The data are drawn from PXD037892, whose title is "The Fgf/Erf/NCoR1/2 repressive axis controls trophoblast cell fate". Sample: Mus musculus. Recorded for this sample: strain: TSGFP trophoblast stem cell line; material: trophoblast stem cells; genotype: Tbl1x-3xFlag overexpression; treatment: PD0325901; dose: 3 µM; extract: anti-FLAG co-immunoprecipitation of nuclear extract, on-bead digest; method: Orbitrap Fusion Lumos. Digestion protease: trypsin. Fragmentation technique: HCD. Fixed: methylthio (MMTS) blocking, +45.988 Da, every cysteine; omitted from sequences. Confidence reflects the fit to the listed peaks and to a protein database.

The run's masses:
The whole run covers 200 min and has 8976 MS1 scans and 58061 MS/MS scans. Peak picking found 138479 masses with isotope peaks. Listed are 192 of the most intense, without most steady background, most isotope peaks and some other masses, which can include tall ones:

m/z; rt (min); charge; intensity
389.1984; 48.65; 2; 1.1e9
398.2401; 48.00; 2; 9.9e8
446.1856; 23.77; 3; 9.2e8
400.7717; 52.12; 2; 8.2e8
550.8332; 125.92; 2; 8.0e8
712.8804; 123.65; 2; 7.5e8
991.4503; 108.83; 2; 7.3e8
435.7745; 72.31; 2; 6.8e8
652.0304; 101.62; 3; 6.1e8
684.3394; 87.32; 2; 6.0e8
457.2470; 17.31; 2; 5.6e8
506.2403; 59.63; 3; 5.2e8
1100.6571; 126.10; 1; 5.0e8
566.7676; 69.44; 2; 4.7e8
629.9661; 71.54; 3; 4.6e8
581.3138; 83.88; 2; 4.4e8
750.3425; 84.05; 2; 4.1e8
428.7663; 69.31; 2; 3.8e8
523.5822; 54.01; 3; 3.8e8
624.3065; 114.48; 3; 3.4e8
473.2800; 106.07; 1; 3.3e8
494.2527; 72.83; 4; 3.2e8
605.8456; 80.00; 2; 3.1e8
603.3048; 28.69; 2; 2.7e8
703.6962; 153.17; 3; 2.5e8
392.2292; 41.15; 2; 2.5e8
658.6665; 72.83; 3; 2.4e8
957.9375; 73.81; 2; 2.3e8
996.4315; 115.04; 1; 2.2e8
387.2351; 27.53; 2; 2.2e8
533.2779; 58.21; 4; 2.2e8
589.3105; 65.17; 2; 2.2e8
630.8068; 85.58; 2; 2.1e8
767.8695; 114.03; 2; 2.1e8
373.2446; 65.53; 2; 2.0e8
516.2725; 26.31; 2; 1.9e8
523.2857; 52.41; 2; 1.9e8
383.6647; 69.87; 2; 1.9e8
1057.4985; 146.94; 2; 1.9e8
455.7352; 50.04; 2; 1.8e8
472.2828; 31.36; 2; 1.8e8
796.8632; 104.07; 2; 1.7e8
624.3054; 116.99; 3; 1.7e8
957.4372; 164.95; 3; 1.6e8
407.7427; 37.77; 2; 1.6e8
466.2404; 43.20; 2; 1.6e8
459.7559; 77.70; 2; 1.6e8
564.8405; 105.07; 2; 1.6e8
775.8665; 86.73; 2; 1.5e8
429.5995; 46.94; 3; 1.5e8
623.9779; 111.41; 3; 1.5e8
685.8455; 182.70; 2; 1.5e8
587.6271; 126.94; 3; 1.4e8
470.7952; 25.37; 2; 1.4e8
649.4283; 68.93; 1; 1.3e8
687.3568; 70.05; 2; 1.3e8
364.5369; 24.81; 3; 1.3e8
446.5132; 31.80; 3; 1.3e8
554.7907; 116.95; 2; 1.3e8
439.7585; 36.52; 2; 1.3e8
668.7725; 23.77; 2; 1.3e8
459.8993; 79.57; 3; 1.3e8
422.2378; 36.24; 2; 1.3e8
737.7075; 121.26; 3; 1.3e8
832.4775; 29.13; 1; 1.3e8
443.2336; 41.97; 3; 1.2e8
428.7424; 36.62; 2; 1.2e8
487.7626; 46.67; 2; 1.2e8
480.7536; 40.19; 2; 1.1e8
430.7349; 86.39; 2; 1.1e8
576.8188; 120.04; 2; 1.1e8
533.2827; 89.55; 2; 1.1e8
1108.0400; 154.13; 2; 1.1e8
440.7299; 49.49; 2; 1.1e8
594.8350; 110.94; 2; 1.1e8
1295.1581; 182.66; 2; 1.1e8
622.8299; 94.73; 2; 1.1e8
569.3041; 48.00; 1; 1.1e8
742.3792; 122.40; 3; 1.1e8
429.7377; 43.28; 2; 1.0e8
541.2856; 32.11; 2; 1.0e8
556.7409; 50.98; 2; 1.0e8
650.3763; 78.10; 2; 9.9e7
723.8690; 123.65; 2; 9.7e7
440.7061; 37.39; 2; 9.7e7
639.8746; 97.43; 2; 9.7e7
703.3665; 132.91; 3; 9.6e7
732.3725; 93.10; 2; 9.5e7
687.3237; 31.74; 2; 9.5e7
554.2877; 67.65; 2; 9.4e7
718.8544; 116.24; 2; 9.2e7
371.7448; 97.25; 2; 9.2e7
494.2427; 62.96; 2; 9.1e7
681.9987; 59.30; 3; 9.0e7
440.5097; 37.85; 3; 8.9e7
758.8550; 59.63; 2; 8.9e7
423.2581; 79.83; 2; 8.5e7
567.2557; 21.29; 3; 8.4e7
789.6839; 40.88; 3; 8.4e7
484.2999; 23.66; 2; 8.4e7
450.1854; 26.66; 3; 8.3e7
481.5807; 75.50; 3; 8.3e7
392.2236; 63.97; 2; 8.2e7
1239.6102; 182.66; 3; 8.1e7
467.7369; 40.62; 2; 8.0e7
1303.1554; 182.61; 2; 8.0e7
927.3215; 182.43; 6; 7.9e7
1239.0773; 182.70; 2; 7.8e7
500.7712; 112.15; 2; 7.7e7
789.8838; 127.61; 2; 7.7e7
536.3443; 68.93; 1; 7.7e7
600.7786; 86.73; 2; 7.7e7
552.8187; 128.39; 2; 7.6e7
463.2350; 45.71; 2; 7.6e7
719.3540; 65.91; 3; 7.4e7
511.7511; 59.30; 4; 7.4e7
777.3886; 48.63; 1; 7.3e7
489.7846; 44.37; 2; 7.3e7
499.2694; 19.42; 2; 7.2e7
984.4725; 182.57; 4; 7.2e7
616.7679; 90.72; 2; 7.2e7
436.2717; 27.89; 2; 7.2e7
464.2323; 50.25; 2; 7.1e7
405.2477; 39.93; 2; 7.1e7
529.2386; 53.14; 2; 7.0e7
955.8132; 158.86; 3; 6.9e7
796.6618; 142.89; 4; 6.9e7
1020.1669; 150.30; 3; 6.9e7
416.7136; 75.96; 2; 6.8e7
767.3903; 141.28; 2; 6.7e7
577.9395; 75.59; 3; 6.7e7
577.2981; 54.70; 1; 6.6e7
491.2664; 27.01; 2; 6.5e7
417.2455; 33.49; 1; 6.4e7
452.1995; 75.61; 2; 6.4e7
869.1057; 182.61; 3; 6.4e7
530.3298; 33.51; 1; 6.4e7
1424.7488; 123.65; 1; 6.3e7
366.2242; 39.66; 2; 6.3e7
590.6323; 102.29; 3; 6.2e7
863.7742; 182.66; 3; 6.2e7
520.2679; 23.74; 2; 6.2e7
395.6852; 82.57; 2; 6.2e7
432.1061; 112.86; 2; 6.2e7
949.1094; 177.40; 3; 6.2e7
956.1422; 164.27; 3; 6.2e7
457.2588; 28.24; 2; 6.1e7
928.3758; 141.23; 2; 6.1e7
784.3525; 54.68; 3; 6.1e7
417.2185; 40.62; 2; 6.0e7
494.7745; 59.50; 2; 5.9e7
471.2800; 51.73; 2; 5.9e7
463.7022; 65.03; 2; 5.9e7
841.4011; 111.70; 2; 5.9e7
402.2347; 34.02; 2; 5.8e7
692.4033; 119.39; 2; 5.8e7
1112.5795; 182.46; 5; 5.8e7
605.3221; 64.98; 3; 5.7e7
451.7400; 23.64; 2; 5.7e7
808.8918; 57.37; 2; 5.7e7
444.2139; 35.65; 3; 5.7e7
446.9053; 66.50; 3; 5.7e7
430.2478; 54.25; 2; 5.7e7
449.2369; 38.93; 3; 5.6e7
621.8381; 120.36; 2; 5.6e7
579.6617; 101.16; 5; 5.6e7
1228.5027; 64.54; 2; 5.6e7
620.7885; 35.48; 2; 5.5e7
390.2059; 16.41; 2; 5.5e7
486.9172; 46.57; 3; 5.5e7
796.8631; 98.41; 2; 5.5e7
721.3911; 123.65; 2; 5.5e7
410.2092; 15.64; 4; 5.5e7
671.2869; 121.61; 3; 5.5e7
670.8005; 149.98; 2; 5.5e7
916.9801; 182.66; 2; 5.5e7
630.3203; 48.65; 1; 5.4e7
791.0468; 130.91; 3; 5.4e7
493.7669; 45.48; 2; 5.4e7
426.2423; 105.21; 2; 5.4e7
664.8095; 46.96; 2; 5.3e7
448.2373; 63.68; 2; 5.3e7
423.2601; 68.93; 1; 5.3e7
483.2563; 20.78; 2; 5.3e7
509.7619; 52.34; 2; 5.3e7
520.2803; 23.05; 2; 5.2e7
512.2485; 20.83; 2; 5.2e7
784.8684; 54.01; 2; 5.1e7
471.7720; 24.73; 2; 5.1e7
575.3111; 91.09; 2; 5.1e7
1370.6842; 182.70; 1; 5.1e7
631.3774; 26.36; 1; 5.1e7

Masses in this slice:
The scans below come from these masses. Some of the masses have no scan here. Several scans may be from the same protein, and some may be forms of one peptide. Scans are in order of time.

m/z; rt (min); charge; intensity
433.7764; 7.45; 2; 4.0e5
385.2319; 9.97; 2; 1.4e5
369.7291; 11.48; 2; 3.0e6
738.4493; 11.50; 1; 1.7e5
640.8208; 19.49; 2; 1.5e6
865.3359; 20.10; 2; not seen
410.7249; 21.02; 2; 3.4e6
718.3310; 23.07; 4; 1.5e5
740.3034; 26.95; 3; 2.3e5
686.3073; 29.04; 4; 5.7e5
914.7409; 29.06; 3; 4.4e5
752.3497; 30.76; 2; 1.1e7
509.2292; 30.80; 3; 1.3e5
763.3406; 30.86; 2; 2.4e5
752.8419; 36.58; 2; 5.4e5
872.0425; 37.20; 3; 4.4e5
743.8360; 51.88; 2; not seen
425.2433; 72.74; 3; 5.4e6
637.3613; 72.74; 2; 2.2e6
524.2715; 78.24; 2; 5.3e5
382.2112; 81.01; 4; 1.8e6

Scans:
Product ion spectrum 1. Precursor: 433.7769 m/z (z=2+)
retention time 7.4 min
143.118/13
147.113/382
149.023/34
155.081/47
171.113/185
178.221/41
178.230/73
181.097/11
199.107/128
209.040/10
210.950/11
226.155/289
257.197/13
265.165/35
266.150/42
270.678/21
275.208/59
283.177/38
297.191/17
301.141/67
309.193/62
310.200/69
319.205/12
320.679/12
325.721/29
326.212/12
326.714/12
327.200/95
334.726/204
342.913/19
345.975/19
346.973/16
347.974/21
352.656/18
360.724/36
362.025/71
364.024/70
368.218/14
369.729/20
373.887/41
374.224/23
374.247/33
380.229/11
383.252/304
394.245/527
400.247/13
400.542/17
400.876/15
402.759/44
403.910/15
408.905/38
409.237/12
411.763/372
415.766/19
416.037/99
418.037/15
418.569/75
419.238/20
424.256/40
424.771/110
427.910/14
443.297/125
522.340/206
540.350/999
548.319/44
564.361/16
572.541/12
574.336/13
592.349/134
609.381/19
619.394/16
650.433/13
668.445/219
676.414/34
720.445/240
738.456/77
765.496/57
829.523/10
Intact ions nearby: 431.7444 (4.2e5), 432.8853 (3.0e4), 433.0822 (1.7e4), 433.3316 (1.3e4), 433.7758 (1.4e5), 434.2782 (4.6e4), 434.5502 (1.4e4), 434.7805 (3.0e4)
Matched peaks:
147.113 y1 +K
275.208 y2 +K
443.297 y4 +PA
540.350 y5 +P
270.678 y5++
668.445 y6 +K
334.726 y6++
765.496 y7 +P
383.252 y7++
199.107 b2 +TP
327.200 b3 +K
424.256 b4 +P
592.349 b6 +PA
720.445 b7 +K
360.724 b7++
257.197 y2-H2O
326.212 y6-NH3++
181.097 b2-H2O
309.193 b3-H2O
574.336 b6-H2O
171.113 a2
424.771 precursor-H2O++
226.155 int. PK
266.150 int. PPA
297.191 int. PAK
394.245 int. KPPA
619.394 int. PKPPAK
Match: TPKPPAKK
Chance of being right: 99%

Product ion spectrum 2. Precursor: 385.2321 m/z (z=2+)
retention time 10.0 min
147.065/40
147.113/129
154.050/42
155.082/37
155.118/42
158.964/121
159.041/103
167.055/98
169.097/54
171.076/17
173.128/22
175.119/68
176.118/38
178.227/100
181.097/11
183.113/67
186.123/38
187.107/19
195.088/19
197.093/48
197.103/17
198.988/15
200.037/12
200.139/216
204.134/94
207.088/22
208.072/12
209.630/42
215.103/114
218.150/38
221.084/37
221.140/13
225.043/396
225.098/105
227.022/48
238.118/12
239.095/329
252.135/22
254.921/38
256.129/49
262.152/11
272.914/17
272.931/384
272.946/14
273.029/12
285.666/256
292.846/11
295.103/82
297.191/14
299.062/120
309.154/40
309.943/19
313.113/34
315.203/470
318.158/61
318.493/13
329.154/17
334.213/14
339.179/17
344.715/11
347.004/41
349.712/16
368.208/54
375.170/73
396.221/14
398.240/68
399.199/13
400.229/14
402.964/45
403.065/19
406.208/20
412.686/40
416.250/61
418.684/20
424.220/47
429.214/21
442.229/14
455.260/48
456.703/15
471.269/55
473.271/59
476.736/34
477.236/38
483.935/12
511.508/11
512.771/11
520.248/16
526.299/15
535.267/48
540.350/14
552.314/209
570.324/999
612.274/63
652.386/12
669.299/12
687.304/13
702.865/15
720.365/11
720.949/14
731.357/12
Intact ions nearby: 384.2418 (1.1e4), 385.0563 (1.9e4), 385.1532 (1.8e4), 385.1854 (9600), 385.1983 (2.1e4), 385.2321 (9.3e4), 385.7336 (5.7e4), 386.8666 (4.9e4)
Matched peaks:
147.113 y1 +K
218.150 y2 +A
315.203 y3 +P
416.250 y4 +T
473.271 y5 +G
570.324 y6 +P
285.666 y6++
349.712 y7++ +K
200.139 b2 +AK
297.191 b3 +P
455.260 b5 +GT
552.314 b6 +P
398.240 y4-H2O
183.113 b2-NH3
169.097 b4-NH3++
155.082 int. PG
238.118 int. PGT-H2O
256.129 int. PGT
424.220 int. PGTPA
Match: AKPGTPAK
Chance of being right: 99%

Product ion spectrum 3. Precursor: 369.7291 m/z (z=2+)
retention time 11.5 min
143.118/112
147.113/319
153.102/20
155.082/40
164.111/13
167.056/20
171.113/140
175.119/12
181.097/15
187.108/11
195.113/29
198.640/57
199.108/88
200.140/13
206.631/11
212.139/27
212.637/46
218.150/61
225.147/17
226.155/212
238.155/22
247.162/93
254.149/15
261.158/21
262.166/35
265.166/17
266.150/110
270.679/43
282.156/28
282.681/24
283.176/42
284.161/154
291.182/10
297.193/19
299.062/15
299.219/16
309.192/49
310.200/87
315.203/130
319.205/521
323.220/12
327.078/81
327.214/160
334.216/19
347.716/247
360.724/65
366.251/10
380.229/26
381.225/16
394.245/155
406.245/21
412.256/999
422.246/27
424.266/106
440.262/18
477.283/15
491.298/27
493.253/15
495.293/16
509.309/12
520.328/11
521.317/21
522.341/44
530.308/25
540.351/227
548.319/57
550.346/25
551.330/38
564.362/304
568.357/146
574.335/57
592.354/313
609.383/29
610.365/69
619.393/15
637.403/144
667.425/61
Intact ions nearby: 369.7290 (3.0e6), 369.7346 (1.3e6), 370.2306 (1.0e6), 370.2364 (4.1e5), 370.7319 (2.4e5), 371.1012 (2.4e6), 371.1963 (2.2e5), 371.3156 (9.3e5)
Against scan 1, the neutral mass is about 128.10 Da lighter. Recurring here: that scan's b2 and y1. Moved by the same mass, divided by the ion's charge: that scan's y4 to 315.203 (y3 here), y5 to 412.256 (y4 here), y5++ to 206.631 (y4++ here), y6 to 540.351 (y5 here), y6++ to 270.679 (y5++ here).
Matched peaks:
147.113 y1 +K
218.150 y2 +A
315.203 y3 +P
412.256 y4 +P
206.631 y4++
540.351 y5 +K
270.679 y5++
637.403 y6 +P
319.205 y6++
199.108 b2 +TP
261.158 b5++ +KPP
200.140 y2-H2O
297.193 y3-H2O
394.245 y4-H2O
262.166 y5-NH3++
181.097 b2-H2O
309.192 b3-H2O
406.245 b4-H2O
574.335 b6-H2O
171.113 a2
360.724 precursor-H2O++
195.113 int. PP
226.155 int. PK
266.150 int. PPA
491.298 int. PKPPA
Match: TPKPPAK
Chance of being right: 99%

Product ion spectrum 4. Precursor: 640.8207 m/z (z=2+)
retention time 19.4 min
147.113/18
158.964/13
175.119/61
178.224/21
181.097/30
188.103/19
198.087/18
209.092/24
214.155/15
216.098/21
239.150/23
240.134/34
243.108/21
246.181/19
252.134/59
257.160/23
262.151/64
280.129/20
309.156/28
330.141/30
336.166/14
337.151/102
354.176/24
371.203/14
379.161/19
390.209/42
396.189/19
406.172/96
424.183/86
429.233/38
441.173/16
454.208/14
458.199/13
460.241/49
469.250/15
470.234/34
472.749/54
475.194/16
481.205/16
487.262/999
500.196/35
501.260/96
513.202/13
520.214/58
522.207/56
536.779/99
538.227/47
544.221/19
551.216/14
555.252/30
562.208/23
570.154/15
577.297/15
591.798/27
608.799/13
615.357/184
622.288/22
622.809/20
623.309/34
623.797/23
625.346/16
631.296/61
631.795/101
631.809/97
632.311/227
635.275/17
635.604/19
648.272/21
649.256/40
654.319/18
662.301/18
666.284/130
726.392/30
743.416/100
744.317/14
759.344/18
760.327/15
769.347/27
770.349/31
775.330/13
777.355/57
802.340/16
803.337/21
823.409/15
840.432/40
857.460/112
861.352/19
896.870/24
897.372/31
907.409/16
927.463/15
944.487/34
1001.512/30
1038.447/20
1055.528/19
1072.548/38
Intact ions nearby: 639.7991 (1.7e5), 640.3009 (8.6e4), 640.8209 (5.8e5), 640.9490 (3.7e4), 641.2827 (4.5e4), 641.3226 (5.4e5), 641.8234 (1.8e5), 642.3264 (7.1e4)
Matched peaks:
175.119 y1 +R
262.151 y2 +S
390.209 y3 +Q
487.262 y4 +P
615.357 y5 +K
743.416 y6 +Q
857.460 y7 +N
429.233 y7++
944.487 y8 +S
472.749 y8++
1001.512 y9 +G
501.260 y9++
1072.548 y10 +A
536.779 y10++
209.092 b2 +[-17.0265]-QP
280.129 b3 +A
337.151 b4 +G
424.183 b5 +S
538.227 b6 +N
666.284 b7 +Q
469.250 y4-H2O
470.234 y4-NH3
726.392 y6-NH3
840.432 y7-NH3
927.463 y8-NH3
1055.528 y10-NH3
406.172 b5-H2O
520.214 b6-H2O
648.272 b7-H2O
649.256 b7-NH3
777.355 b8-NH3
181.097 a2
252.134 a3
309.156 a4
396.189 a5
632.311 precursor-NH3++
188.103 int. QS-CO
198.087 int. QS-H2O
216.098 int. QS
243.108 int. NQ
257.160 int. QK
330.141 int. SNQ
371.203 int. NQK
555.252 int. PAGSNQ
Match: [-17.0265]-QPAGSNQKPQSR
Chance of being right: 99%

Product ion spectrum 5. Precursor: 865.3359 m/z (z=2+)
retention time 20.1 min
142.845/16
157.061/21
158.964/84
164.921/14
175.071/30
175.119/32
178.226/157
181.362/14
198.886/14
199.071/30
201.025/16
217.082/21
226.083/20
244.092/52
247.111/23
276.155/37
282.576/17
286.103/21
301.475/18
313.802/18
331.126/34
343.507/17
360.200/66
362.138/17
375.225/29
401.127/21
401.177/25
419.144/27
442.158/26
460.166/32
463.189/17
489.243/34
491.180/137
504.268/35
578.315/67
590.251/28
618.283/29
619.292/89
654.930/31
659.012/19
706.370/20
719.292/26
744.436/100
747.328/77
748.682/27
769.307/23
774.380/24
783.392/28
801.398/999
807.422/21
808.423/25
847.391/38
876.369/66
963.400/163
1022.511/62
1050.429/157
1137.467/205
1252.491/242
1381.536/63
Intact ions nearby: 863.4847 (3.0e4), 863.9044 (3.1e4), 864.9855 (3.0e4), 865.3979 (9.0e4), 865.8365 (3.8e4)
Matched peaks:
175.119 y1 +R
360.200 y3 +GQ
489.243 y4 +E
618.283 y5 +E
747.328 y6 +E
876.369 y7 +E
963.400 y8 +S
1050.429 y9 +S
1137.467 y10 +S
1252.491 y11 +D
1381.536 y12 +E
175.071 b2 +SS
157.061 b2-H2O
244.092 b3-H2O
331.126 b4-H2O
460.166 b5-H2O
419.144 int. SSED
Match: SSSSEDSSSEEEEGQR
Chance of being right: 99%

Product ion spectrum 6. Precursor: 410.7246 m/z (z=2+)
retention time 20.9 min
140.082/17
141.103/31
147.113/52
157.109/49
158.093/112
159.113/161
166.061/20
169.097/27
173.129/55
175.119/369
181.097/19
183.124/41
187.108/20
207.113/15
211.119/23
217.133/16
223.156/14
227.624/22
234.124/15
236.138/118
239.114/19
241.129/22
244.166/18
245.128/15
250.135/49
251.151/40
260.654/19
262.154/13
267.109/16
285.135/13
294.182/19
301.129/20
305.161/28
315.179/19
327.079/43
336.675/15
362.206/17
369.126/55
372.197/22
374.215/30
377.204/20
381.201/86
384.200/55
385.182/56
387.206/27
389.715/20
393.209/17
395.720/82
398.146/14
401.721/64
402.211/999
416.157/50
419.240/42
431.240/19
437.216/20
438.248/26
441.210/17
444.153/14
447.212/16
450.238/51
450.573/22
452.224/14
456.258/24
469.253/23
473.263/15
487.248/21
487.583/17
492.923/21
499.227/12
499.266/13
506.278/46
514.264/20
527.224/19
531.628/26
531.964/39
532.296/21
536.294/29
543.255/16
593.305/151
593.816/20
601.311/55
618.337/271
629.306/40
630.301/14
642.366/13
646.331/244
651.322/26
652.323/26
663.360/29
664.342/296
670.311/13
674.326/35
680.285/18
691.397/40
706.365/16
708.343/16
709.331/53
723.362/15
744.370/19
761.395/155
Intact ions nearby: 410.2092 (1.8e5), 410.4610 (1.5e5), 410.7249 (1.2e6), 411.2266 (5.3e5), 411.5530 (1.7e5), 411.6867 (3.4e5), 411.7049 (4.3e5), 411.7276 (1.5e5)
Matched peaks:
175.119 y1 +R
419.240 y3 +PF
593.305 y5 +SS
664.342 y6 +A
315.179 b3 +RAS
402.211 b4 +S
499.266 b5 +P
250.135 b5++
646.331 b6 +F
157.109 y1-H2O
158.093 y1-NH3
305.161 y2-NH3
245.128 y4-NH3++
211.119 b2-NH3
384.200 b4-H2O
385.182 b4-NH3
241.129 b5-H2O++
629.306 b6-NH3
374.215 a4
618.337 a6
401.721 precursor-H2O++
Match: RASSPFR
Chance of being right: 99%

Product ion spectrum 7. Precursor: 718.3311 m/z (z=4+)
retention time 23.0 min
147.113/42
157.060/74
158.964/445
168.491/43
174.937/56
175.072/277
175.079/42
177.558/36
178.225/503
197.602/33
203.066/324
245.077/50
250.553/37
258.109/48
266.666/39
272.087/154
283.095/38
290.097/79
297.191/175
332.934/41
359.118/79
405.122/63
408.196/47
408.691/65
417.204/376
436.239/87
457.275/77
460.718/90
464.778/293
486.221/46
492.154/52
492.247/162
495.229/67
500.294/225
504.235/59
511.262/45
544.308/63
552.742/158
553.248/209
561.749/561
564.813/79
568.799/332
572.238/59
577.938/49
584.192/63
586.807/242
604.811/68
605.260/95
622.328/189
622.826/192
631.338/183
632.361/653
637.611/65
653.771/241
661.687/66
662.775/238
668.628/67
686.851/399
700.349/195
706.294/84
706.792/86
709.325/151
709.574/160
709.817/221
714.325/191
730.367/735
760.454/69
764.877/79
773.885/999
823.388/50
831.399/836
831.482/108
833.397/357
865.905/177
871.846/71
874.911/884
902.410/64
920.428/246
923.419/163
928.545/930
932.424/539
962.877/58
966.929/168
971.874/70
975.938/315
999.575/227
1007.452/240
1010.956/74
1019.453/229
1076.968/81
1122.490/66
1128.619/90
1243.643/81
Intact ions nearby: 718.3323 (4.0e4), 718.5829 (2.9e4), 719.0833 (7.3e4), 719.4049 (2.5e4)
Matched peaks:
147.113 y1 +K
436.239 y4 +STT
632.361 y6 +PV
760.454 y7 +K
831.482 y8 +A
928.545 y9 +P
464.778 y9++
999.575 y10 +A
500.294 y10++
1128.619 y11 +E
564.813 y11++
1243.643 y12 +D
622.328 y12++
686.851 y13++ +E
730.367 y14++ +S
773.885 y15++ +S
831.399 y16++ +D
874.911 y17++ +S
932.424 y18++ +D
975.938 y19++ +S
1019.453 y20++ +S
1076.968 y21++ +D
457.275 b4
544.308 b5 +S
631.338 b6 +S
833.397 b8 +SD
417.204 b8++
920.428 b9 +S
460.718 b9++
1007.452 b10 +S
504.235 b10++
1122.490 b11 +D
561.749 b11++
605.260 b12++ +S
662.775 b13++ +D
706.294 b14++ +S
871.846 b17++ +SED
971.874 b19++ +EA
764.877 y15-H2O++
865.905 y17-H2O++
923.419 y18-H2O++
966.929 y19-H2O++
1010.956 y20-NH3++
408.196 b8-H2O++
408.691 b8-NH3++
902.410 b9-H2O
495.229 b10-H2O++
552.742 b11-H2O++
653.771 b13-H2O++
962.877 b19-H2O++
157.060 int. SS-H2O
175.072 int. SS
203.066 int. SD
245.077 int. ED
272.087 int. SSD-H2O
290.097 int. SSD
297.191 int. PAK
405.122 int. DSSD
553.248 b11-H2O++ iso1
622.826 y12++ iso1
706.792 b14++ iso1
Match: KKAESSSDSSDSDSSEDEAPAKPVSTTK
Chance of being right: 99%

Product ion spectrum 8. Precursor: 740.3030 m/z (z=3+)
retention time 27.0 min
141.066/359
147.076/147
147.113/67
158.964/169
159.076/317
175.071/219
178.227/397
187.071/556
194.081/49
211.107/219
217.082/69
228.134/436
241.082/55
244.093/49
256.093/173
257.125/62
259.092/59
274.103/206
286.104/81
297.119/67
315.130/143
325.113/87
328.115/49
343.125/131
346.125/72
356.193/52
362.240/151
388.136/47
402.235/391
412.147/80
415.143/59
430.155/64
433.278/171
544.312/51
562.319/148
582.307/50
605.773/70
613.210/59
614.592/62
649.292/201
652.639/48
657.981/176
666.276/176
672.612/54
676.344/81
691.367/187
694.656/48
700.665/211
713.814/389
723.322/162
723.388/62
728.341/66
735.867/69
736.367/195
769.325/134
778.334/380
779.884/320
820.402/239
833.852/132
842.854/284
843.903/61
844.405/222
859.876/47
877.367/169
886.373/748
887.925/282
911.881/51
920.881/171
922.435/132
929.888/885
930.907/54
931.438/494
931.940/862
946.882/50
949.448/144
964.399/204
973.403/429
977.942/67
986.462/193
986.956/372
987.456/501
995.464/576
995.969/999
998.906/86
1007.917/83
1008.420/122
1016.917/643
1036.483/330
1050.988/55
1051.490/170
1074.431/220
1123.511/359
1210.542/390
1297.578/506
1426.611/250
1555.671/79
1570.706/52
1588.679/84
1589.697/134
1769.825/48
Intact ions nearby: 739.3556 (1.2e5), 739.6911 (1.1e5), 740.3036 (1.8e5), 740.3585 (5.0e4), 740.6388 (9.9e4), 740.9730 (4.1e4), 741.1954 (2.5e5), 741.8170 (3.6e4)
Matched peaks:
147.113 y1 +K
362.240 y3 +SK
433.278 y4 +A
562.319 y5 +E
691.367 y6 +E
820.402 y7 +E
949.448 y8 +E
1036.483 y9 +S
1123.511 y10 +S
1210.542 y11 +S
605.773 y11++
1297.578 y12 +S
649.292 y12++
1426.611 y13 +E
713.814 y13++
1555.671 y14 +E
778.334 y14++
842.854 y15++ +E
886.373 y16++ +S
929.888 y17++ +S
973.403 y18++ +S
1016.917 y19++ +S
1074.431 y20++ +D
187.071 b2 +AD
274.103 b3 +S
544.312 y5-H2O
931.438 y8-H2O
769.325 y14-H2O++
833.852 y15-H2O++
877.367 y16-H2O++
920.881 y17-H2O++
964.399 y18-H2O++
1007.917 y19-H2O++
256.093 b3-H2O
343.125 b4-H2O
430.155 b5-H2O
159.076 a2
147.076 int. SS-CO
175.071 int. SS
217.082 int. SE
241.082 int. EE-H2O
259.092 int. EE
328.115 int. SEE-H2O
346.125 int. SEE
388.136 int. EEE
1008.420 y19-H2O++ iso1
Match: ADSSSSEEESSSSEEEEASKK
Chance of being right: 99%

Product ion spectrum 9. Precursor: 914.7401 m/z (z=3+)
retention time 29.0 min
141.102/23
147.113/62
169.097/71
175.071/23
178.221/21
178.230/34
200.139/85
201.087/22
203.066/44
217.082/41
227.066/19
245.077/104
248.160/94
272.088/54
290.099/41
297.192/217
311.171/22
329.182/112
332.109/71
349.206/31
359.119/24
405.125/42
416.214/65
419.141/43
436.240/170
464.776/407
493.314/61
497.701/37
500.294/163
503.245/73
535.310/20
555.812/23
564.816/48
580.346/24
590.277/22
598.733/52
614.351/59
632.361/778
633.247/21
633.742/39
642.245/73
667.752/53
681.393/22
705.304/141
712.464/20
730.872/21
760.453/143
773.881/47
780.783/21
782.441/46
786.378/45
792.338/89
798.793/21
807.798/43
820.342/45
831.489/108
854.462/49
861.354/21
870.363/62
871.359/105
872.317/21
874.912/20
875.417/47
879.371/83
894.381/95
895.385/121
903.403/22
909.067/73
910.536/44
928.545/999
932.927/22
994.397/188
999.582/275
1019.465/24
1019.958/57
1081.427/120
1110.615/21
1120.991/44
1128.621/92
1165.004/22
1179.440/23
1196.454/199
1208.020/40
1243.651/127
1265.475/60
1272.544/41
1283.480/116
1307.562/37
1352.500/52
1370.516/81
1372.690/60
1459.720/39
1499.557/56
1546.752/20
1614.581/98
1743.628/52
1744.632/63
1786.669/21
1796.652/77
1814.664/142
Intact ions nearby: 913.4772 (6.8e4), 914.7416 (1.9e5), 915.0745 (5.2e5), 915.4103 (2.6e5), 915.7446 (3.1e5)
Compared with scan 7, this peptide measures about 128.10 Da lighter. Recurring here: that scan's y10, y10++, y11, y11++, y12, y15++, y17++ and y20++. Shifted by that mass: that scan's b4 to 329.182 (b3 here), b5 to 416.214 (b4 here), b6 to 503.245 (b5 here), b8 to 705.304 (b7 here), b9 to 792.338 (b8 here).
Matched peaks:
147.113 y1 +K
248.160 y2 +T
349.206 y3 +T
436.240 y4 +S
535.310 y5 +V
632.361 y6 +P
760.453 y7 +K
831.489 y8 +A
928.545 y9 +P
464.776 y9++
999.582 y10 +A
500.294 y10++
1128.621 y11 +E
564.816 y11++
1243.651 y12 +D
1372.690 y13 +E
1459.720 y14 +S
1546.752 y15 +S
773.881 y15++
874.912 y17++ +SD
1019.465 y20++ +SSD
1307.562 y26++
200.139 b2 +KA
329.182 b3 +E
416.214 b4 +S
503.245 b5 +S
590.277 b6 +S
705.304 b7 +D
792.338 b8 +S
879.371 b9 +S
994.397 b10 +D
497.701 b10++
1081.427 b11 +S
1196.454 b12 +D
598.733 b12++
1283.480 b13 +S
642.245 b13++
1370.516 b14 +S
1499.557 b15 +E
1614.581 b16 +D
807.798 b16++
1743.628 b17 +E
872.317 b17++
1814.664 b18 +A
614.351 y6-H2O
910.536 y9-H2O
1110.615 y11-H2O
555.812 y11-H2O++
311.171 b3-H2O
861.354 b9-H2O
1265.475 b13-H2O
633.247 b13-H2O++
1352.500 b14-H2O
798.793 b16-H2O++
1796.652 b18-H2O
1786.669 a18
909.067 precursor-NH3+++
141.102 int. AP-CO
169.097 int. AP
175.071 int. SS
201.087 int. AE
203.066 int. SD
217.082 int. ES
227.066 int. ED-H2O
245.077 int. ED
272.088 int. SSD-H2O
290.099 int. SSD
297.192 int. PAK
332.109 int. SED
405.125 int. DSSD
419.141 int. DSSE
493.314 int. PAKPV
580.346 int. PAKPVS
1019.958 y20++ iso1
1744.632 b17 iso1
Match: KAESSSDSSDSDSSEDEAPAKPVSTTK
Chance of being right: 99%

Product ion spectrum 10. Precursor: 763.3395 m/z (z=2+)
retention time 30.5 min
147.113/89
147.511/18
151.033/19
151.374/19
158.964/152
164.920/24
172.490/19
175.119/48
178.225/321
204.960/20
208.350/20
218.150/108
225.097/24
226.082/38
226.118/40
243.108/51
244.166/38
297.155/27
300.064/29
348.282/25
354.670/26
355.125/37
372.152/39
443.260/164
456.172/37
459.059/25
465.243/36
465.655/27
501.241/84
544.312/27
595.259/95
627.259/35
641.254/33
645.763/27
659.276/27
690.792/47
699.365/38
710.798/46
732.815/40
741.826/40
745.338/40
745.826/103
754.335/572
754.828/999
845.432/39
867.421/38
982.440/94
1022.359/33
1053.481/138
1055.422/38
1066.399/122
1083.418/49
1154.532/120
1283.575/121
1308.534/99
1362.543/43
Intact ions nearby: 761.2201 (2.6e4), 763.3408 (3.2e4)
Matched peaks:
147.113 y1 +K
218.150 y2 +A
443.260 y4 +PQ
544.312 y5 +T
867.421 y8 +E[+21.9819]AT
982.440 y9 +D
1053.481 y10 +A
1154.532 y11 +T
1283.575 y12 +E
243.108 b2 +QN
372.152 b3 +E
1083.418 b10
1308.534 b12 +PQ
699.365 y7-NH3
690.792 y13-NH3++
225.097 b2-H2O
226.082 b2-NH3
355.125 b3-NH3
456.172 b4-NH3
641.254 b6-H2O
1066.399 b10-NH3
1362.543 b13-NH3
1055.422 a10
754.335 precursor-H2O++
754.828 precursor-NH3++
226.118 int. PQ
297.155 int. PQA
Match: QNETADEATTPQAK + a sodium ion in place of a proton (+21.982 Da) (site open)
Chance of being right: 90%

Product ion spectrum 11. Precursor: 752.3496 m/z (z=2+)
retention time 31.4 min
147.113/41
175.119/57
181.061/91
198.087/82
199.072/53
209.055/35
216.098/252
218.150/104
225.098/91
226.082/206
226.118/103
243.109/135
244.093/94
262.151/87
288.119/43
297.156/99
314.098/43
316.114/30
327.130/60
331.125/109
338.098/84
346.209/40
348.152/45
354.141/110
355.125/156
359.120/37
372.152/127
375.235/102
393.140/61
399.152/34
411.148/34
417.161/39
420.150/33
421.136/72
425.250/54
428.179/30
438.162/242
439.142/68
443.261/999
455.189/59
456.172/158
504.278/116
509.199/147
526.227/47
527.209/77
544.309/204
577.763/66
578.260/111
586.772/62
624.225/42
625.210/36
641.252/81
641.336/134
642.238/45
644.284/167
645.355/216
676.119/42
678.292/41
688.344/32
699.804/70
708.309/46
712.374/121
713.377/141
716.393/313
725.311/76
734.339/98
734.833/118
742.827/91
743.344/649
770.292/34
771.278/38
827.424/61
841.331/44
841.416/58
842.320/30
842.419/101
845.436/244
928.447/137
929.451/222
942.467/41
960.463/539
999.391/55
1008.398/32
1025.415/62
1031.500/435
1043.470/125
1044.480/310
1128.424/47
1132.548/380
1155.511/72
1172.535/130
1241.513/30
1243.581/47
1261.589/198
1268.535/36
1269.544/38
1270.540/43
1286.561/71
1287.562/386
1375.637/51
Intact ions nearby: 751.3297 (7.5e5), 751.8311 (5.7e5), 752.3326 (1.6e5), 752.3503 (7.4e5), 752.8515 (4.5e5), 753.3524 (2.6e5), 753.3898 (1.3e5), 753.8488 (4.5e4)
Against scan 10, this peptide measures about 21.98 Da lighter. The peaks in common include scan 10's b2, b3, y1, y2, y4 and y5. Moved by the same mass: scan 10's y8 to 845.436, y9 to 960.463, y10 to 1031.500, y11 to 1132.548, y12 to 1261.589.
Matched peaks:
147.113 y1 +K
218.150 y2 +A
346.209 y3 +Q
443.261 y4 +P
544.309 y5 +T
645.355 y6 +T
716.393 y7 +A
845.436 y8 +E
960.463 y9 +D
1031.500 y10 +A
1132.548 y11 +T
1261.589 y12 +E
1375.637 y13 +N
243.109 b2 +QN
372.152 b3 +E
425.250 y4-H2O
827.424 y8-H2O
1243.581 y12-H2O
225.098 b2-H2O
226.082 b2-NH3
354.141 b3-H2O
355.125 b3-NH3
455.189 b4-H2O
456.172 b4-NH3
526.227 b5-H2O
527.209 b5-NH3
641.252 b6-H2O
642.238 b6-NH3
770.292 b7-H2O
771.278 b7-NH3
841.331 b8-H2O
842.320 b8-NH3
1268.535 b12-H2O
743.344 precursor-H2O++
226.118 int. PQ
244.093 int. NE
288.119 int. TAD
297.156 int. PQA
316.114 int. ADE
417.161 int. ETAD
1269.544 b12-H2O iso1
1270.540 b12-H2O iso2
Match: QNETADEATTPQAK
Chance of being right: 99%
Apparently also in the isolation window: SQDQDSEAHELSR [z=2] - y1 175.119, b2 216.098, y2 262.151, b3 331.125, y3 375.235, y4 504.278, y5 641.336, y6 712.374, y7 841.416, y8 928.447, y9 1043.470, y11 1286.561

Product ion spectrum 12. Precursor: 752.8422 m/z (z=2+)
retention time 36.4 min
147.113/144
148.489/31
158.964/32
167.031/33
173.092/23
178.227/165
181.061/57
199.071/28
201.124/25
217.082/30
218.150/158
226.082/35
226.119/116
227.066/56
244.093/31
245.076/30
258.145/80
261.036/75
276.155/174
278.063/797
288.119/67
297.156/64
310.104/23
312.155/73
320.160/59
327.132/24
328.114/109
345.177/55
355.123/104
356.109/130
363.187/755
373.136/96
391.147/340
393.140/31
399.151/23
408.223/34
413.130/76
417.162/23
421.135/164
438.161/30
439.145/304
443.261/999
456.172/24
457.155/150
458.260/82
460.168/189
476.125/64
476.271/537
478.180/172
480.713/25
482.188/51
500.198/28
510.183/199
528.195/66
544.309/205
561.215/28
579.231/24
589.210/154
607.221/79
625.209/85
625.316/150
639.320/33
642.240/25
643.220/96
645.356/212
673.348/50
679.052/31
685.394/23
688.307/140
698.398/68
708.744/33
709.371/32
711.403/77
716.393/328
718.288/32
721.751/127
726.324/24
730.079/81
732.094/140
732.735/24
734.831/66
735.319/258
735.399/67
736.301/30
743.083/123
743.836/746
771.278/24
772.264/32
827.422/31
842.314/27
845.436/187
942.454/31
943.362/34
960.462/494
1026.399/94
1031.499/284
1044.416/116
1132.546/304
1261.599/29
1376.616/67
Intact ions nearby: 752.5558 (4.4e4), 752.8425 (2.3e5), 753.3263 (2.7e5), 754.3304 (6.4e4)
Relative to scan 11, this peptide measures about 0.99 Da heavier. Recurring here: that scan's y5, y6, y7, y8, y9, y10, y11 and y12. Moved by the same mass: scan 11's b2 to 244.093, b3 to 373.136, y13 to 1376.616.
Matched peaks:
147.113 y1 +K
218.150 y2 +A
443.261 y4 +PQ
544.309 y5 +T
645.356 y6 +T
716.393 y7 +A
845.436 y8 +E
960.462 y9 +D
1031.499 y10 +A
1132.546 y11 +T
1261.599 y12 +E
1376.616 y13 +N[+0.9840]
244.093 b2 +QN[+0.9840]
373.136 b3 +E
201.124 y2-NH3
827.422 y8-H2O
942.454 y9-H2O
226.082 b2-H2O
227.066 b2-NH3
355.123 b3-H2O
356.109 b3-NH3
456.172 b4-H2O
457.155 b4-NH3
528.195 b5-NH3
642.240 b6-H2O
643.220 b6-NH3
771.278 b7-H2O
772.264 b7-NH3
842.314 b8-H2O
943.362 b9-H2O
1044.416 b10-H2O
743.836 precursor-H2O++
173.092 int. TA
217.082 int. N[+0.9840]E-CO
226.119 int. PQ
245.076 int. N[+0.9840]E
288.119 int. TAD
297.156 int. PQA
417.162 int. N[+0.9840]ETA
Match: QN[+0.9840]ETADEATTPQAK
Chance of being right: 99%

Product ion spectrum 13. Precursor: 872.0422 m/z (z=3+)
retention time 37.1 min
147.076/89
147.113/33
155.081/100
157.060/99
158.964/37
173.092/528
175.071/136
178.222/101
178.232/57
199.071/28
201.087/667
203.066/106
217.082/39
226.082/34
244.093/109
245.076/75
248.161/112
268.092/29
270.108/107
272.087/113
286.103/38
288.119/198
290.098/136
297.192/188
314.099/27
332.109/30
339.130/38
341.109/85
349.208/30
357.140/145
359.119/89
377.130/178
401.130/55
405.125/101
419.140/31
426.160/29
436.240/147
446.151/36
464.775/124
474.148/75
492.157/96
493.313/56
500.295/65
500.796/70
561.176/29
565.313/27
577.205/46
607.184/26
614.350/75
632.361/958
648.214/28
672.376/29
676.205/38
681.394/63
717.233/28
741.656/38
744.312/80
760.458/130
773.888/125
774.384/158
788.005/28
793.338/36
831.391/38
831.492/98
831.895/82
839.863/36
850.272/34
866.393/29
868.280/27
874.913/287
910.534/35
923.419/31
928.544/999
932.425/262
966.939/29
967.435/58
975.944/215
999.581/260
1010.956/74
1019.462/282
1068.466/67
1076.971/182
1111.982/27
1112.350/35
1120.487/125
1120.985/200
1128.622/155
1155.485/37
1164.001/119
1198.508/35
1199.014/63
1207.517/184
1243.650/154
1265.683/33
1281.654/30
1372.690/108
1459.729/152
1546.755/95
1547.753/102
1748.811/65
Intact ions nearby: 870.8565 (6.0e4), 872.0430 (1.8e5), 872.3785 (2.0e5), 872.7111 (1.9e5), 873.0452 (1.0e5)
Compared with scan 9, this peptide measures about 128.09 Da lighter. Recurring here: scan 9's y11, y12, y13, y14, y15, y15++, y17++ and y20++. Shifted by that mass: scan 9's b3 to 201.087 (b2 here), b4 to 288.119 (b3 here), b7 to 577.205 (b6 here).
Matched peaks:
147.113 y1 +K
248.161 y2 +T
349.208 y3 +T
436.240 y4 +S
632.361 y6 +PV
760.458 y7 +K
831.492 y8 +A
928.544 y9 +P
464.775 y9++
999.581 y10 +A
500.295 y10++
1128.622 y11 +E
1243.650 y12 +D
1372.690 y13 +E
1459.729 y14 +S
1546.755 y15 +S
773.888 y15++
831.391 y16++ +D
1748.811 y17 +S
874.913 y17++
932.425 y18++ +D
975.944 y19++ +S
1019.462 y20++ +S
1076.971 y21++ +D
1120.487 y22++ +S
1164.001 y23++ +S
1207.517 y24++ +S
201.087 b2 +AE
288.119 b3 +S
577.205 b6 +SSD
614.350 y6-H2O
910.534 y9-H2O
866.393 y17-NH3++
923.419 y18-H2O++
966.939 y19-H2O++
967.435 y19-NH3++
1068.466 y21-NH3++
1111.982 y22-NH3++
1155.485 y23-NH3++
1198.508 y24-H2O++
1199.014 y24-NH3++
270.108 b3-H2O
357.140 b4-H2O
173.092 a2
147.076 int. SS-CO
157.060 int. SS-H2O
175.071 int. SS
199.071 int. ES-H2O
203.066 int. SD
217.082 int. ES
245.076 int. ED
272.087 int. SSD-H2O
290.098 int. SSD
297.192 int. PAK
314.099 int. SED-H2O
332.109 int. SED
377.130 int. SSSD
405.125 int. DSSD
419.140 int. DSSE
493.313 int. PAKPV
500.796 y10++ iso1
774.384 y15++ iso1
1120.985 y22++ iso1
1547.753 y15 iso1
Match: AESSSDSSDSDSSEDEAPAKPVSTTK
Chance of being right: 99%

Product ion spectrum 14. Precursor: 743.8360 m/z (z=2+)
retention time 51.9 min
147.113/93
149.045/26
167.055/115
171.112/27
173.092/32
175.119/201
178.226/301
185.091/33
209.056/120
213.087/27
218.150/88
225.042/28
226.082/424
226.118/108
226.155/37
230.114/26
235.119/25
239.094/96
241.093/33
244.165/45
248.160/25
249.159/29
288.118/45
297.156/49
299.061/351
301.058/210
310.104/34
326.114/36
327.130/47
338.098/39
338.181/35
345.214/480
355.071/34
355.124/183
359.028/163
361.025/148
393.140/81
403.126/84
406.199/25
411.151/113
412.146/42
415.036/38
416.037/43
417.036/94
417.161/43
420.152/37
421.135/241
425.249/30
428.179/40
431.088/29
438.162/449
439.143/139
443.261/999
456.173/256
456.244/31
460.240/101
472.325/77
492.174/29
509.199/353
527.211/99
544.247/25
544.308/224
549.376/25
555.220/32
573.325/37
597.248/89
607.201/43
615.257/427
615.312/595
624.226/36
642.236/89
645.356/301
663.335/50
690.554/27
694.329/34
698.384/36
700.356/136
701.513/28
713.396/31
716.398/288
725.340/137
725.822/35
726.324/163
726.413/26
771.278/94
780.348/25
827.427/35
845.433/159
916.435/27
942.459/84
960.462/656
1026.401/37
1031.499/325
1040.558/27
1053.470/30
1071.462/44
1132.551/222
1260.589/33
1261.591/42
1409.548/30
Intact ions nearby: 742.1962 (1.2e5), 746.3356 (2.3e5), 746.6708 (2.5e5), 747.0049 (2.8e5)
Compared with scan 11, the neutral mass is about 17.03 Da lighter. The peaks in common include scan 11's y5, y6, y7, y8, y9, y10, y11 and y12. Moved by the same mass: scan 11's b2 to 226.082, b3 to 355.124.
Matched peaks:
147.113 y1 +K
218.150 y2 +A
443.261 y4 +PQ
544.308 y5 +T
645.356 y6 +T
716.398 y7 +A
845.433 y8 +E
960.462 y9 +D
1031.499 y10 +A
1132.551 y11 +T
1261.591 y12 +E
226.082 b2 +[-17.0265]-QN
355.124 b3 +E
456.173 b4 +T
527.211 b5 +A
642.236 b6 +D
771.278 b7 +E
425.249 y4-H2O
698.384 y7-H2O
827.427 y8-H2O
942.459 y9-H2O
209.056 b2-NH3
338.098 b3-NH3
438.162 b4-H2O
439.143 b4-NH3
509.199 b5-H2O
624.226 b6-H2O
1026.401 b10-H2O
327.130 a3
428.179 a4
173.092 int. TA
226.118 int. PQ
288.118 int. TAD
297.156 int. PQA
417.161 int. ETAD
Match: [-17.0265]-QNETADEATTPQAK
Chance of being right: 99%

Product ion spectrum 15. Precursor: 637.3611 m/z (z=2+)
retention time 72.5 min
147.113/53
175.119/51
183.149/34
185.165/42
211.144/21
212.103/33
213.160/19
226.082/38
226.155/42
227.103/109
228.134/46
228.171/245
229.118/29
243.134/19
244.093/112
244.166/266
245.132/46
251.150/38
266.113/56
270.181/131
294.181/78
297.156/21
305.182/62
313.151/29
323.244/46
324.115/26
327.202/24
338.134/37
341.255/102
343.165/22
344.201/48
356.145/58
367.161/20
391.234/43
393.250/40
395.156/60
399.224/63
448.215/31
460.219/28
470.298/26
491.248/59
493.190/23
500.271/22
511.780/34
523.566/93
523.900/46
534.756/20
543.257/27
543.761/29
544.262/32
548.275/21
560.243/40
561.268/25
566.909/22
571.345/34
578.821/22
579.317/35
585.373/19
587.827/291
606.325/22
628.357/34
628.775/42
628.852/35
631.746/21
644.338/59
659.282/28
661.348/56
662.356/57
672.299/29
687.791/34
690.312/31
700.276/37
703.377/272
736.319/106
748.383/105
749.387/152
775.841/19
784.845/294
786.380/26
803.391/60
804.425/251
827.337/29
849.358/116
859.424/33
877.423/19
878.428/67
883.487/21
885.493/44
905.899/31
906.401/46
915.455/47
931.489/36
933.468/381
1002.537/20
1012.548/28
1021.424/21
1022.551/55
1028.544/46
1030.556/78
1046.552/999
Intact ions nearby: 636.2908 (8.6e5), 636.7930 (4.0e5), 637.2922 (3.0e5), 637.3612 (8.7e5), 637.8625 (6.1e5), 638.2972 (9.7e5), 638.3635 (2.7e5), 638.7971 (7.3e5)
Matched peaks:
147.113 y1 +K
244.166 y2 +P
391.234 y3 +F
606.325 y5 +NT
703.377 y6 +P
804.425 y7 +T
933.468 y8 +E
1046.552 y9 +L
587.827 y10++ +K
228.171 b2 +VK
341.255 b3 +L
470.298 b4 +E
571.345 b5 +T
883.487 b8 +PNT
1030.556 b9 +F
226.155 y2-H2O
915.455 y8-H2O
1028.544 y9-H2O
578.821 y10-H2O++
579.317 y10-NH3++
211.144 b2-NH3
323.244 b3-H2O
1012.548 b9-H2O
628.357 precursor-H2O++
628.852 precursor-NH3++
212.103 int. PN
243.134 int. LE
313.151 int. TPN
460.219 int. PNTF
Match: VKLETPNTFPK
Chance of being right: 99%

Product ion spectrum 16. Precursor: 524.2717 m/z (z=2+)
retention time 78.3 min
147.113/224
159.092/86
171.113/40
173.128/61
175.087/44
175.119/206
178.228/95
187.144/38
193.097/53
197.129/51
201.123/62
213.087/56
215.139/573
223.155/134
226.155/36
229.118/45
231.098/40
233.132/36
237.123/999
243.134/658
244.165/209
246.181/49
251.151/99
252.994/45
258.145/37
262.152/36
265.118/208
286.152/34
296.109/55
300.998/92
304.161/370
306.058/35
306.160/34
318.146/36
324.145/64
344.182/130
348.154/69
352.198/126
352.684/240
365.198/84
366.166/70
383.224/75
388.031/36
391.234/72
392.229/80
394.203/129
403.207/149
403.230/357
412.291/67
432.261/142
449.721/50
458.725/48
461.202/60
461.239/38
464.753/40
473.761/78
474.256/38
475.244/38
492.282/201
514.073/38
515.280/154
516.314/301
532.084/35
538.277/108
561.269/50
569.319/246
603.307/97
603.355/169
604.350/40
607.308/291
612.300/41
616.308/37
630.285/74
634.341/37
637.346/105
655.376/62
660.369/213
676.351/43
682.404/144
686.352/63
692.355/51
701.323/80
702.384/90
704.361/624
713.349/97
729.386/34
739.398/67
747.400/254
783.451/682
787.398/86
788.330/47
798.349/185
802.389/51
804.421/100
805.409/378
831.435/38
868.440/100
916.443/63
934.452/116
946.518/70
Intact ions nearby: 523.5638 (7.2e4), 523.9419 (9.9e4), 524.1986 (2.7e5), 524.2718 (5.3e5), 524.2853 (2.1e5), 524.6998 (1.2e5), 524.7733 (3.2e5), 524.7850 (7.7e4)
Compared with scan 15, this peptide measures about 226.18 Da lighter. The peaks in common include scan 15's y1, y2 and y3.
Matched peaks:
147.113 y1 +K
244.165 y2 +P
391.234 y3 +F
492.282 y4 +T
607.308 y5 +N[+0.9840]
304.161 y5++
704.361 y6 +P
352.684 y6++
805.409 y7 +T
403.207 y7++
934.452 y8 +E
243.134 b2 +LE
344.182 b3 +T
226.155 y2-H2O
686.352 y6-H2O
787.398 y7-H2O
394.203 y7-H2O++
916.443 y8-H2O
458.725 y8-H2O++
215.139 a2
461.202 int. PN[+0.9840]TF
Match: LETPN[+0.9840]TFPK
Chance of being right: 99%

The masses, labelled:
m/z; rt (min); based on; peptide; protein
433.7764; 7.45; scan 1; TPKPPAKK; Nolc1
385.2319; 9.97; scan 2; AKPGTPAK; Nolc1
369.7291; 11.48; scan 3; TPKPPAK; Nolc1
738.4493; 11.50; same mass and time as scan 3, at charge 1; TPKPPAK; Nolc1
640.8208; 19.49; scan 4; [-17.0265]-QPAGSNQKPQSR; Nolc1
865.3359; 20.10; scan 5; SSSSEDSSSEEEEGQR; Nolc1
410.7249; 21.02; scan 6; RASSPFR; Nolc1
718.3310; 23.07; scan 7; KKAESSSDSSDSDSSEDEAPAKPVSTTK; Nolc1
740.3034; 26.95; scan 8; ADSSSSEEESSSSEEEEASKK; Nolc1
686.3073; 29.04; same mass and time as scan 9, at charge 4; KAESSSDSSDSDSSEDEAPAKPVSTTK; Nolc1
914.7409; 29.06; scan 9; KAESSSDSSDSDSSEDEAPAKPVSTTK; Nolc1
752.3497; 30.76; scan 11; QNETADEATTPQAK; Nolc1
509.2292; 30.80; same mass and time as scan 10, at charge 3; QNETADEATTPQAK and a sodium ion in place of a proton (+21.982 Da), position not fixed by the fragments; Nolc1
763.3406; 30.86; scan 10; QNETADEATTPQAK with a sodium ion in place of a proton (+21.982 Da); the site is not settled; Nolc1
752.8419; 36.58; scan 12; QN[+0.9840]ETADEATTPQAK; Nolc1
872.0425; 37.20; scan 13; AESSSDSSDSDSSEDEAPAKPVSTTK; Nolc1
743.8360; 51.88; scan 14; [-17.0265]-QNETADEATTPQAK; Nolc1
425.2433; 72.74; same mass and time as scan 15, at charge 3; VKLETPNTFPK; Nolc1
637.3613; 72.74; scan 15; VKLETPNTFPK; Nolc1
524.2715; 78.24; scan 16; LETPN[+0.9840]TFPK; Nolc1
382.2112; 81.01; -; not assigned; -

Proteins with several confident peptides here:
- Scans 1, 2, 3, 4, 5, 6, 7, 8, 9, 10, 11, 12, 13, 14, 15 and 16: 13 peptides of Nucleolar and coiled-body phosphoprotein 1 (Nolc1, E9Q5C9). These scans cover residues 208-215, 273-288, 366-393, 414-425, 427-447, 488-495, 591-604, 606-616 and 623-629 of its 702 residues.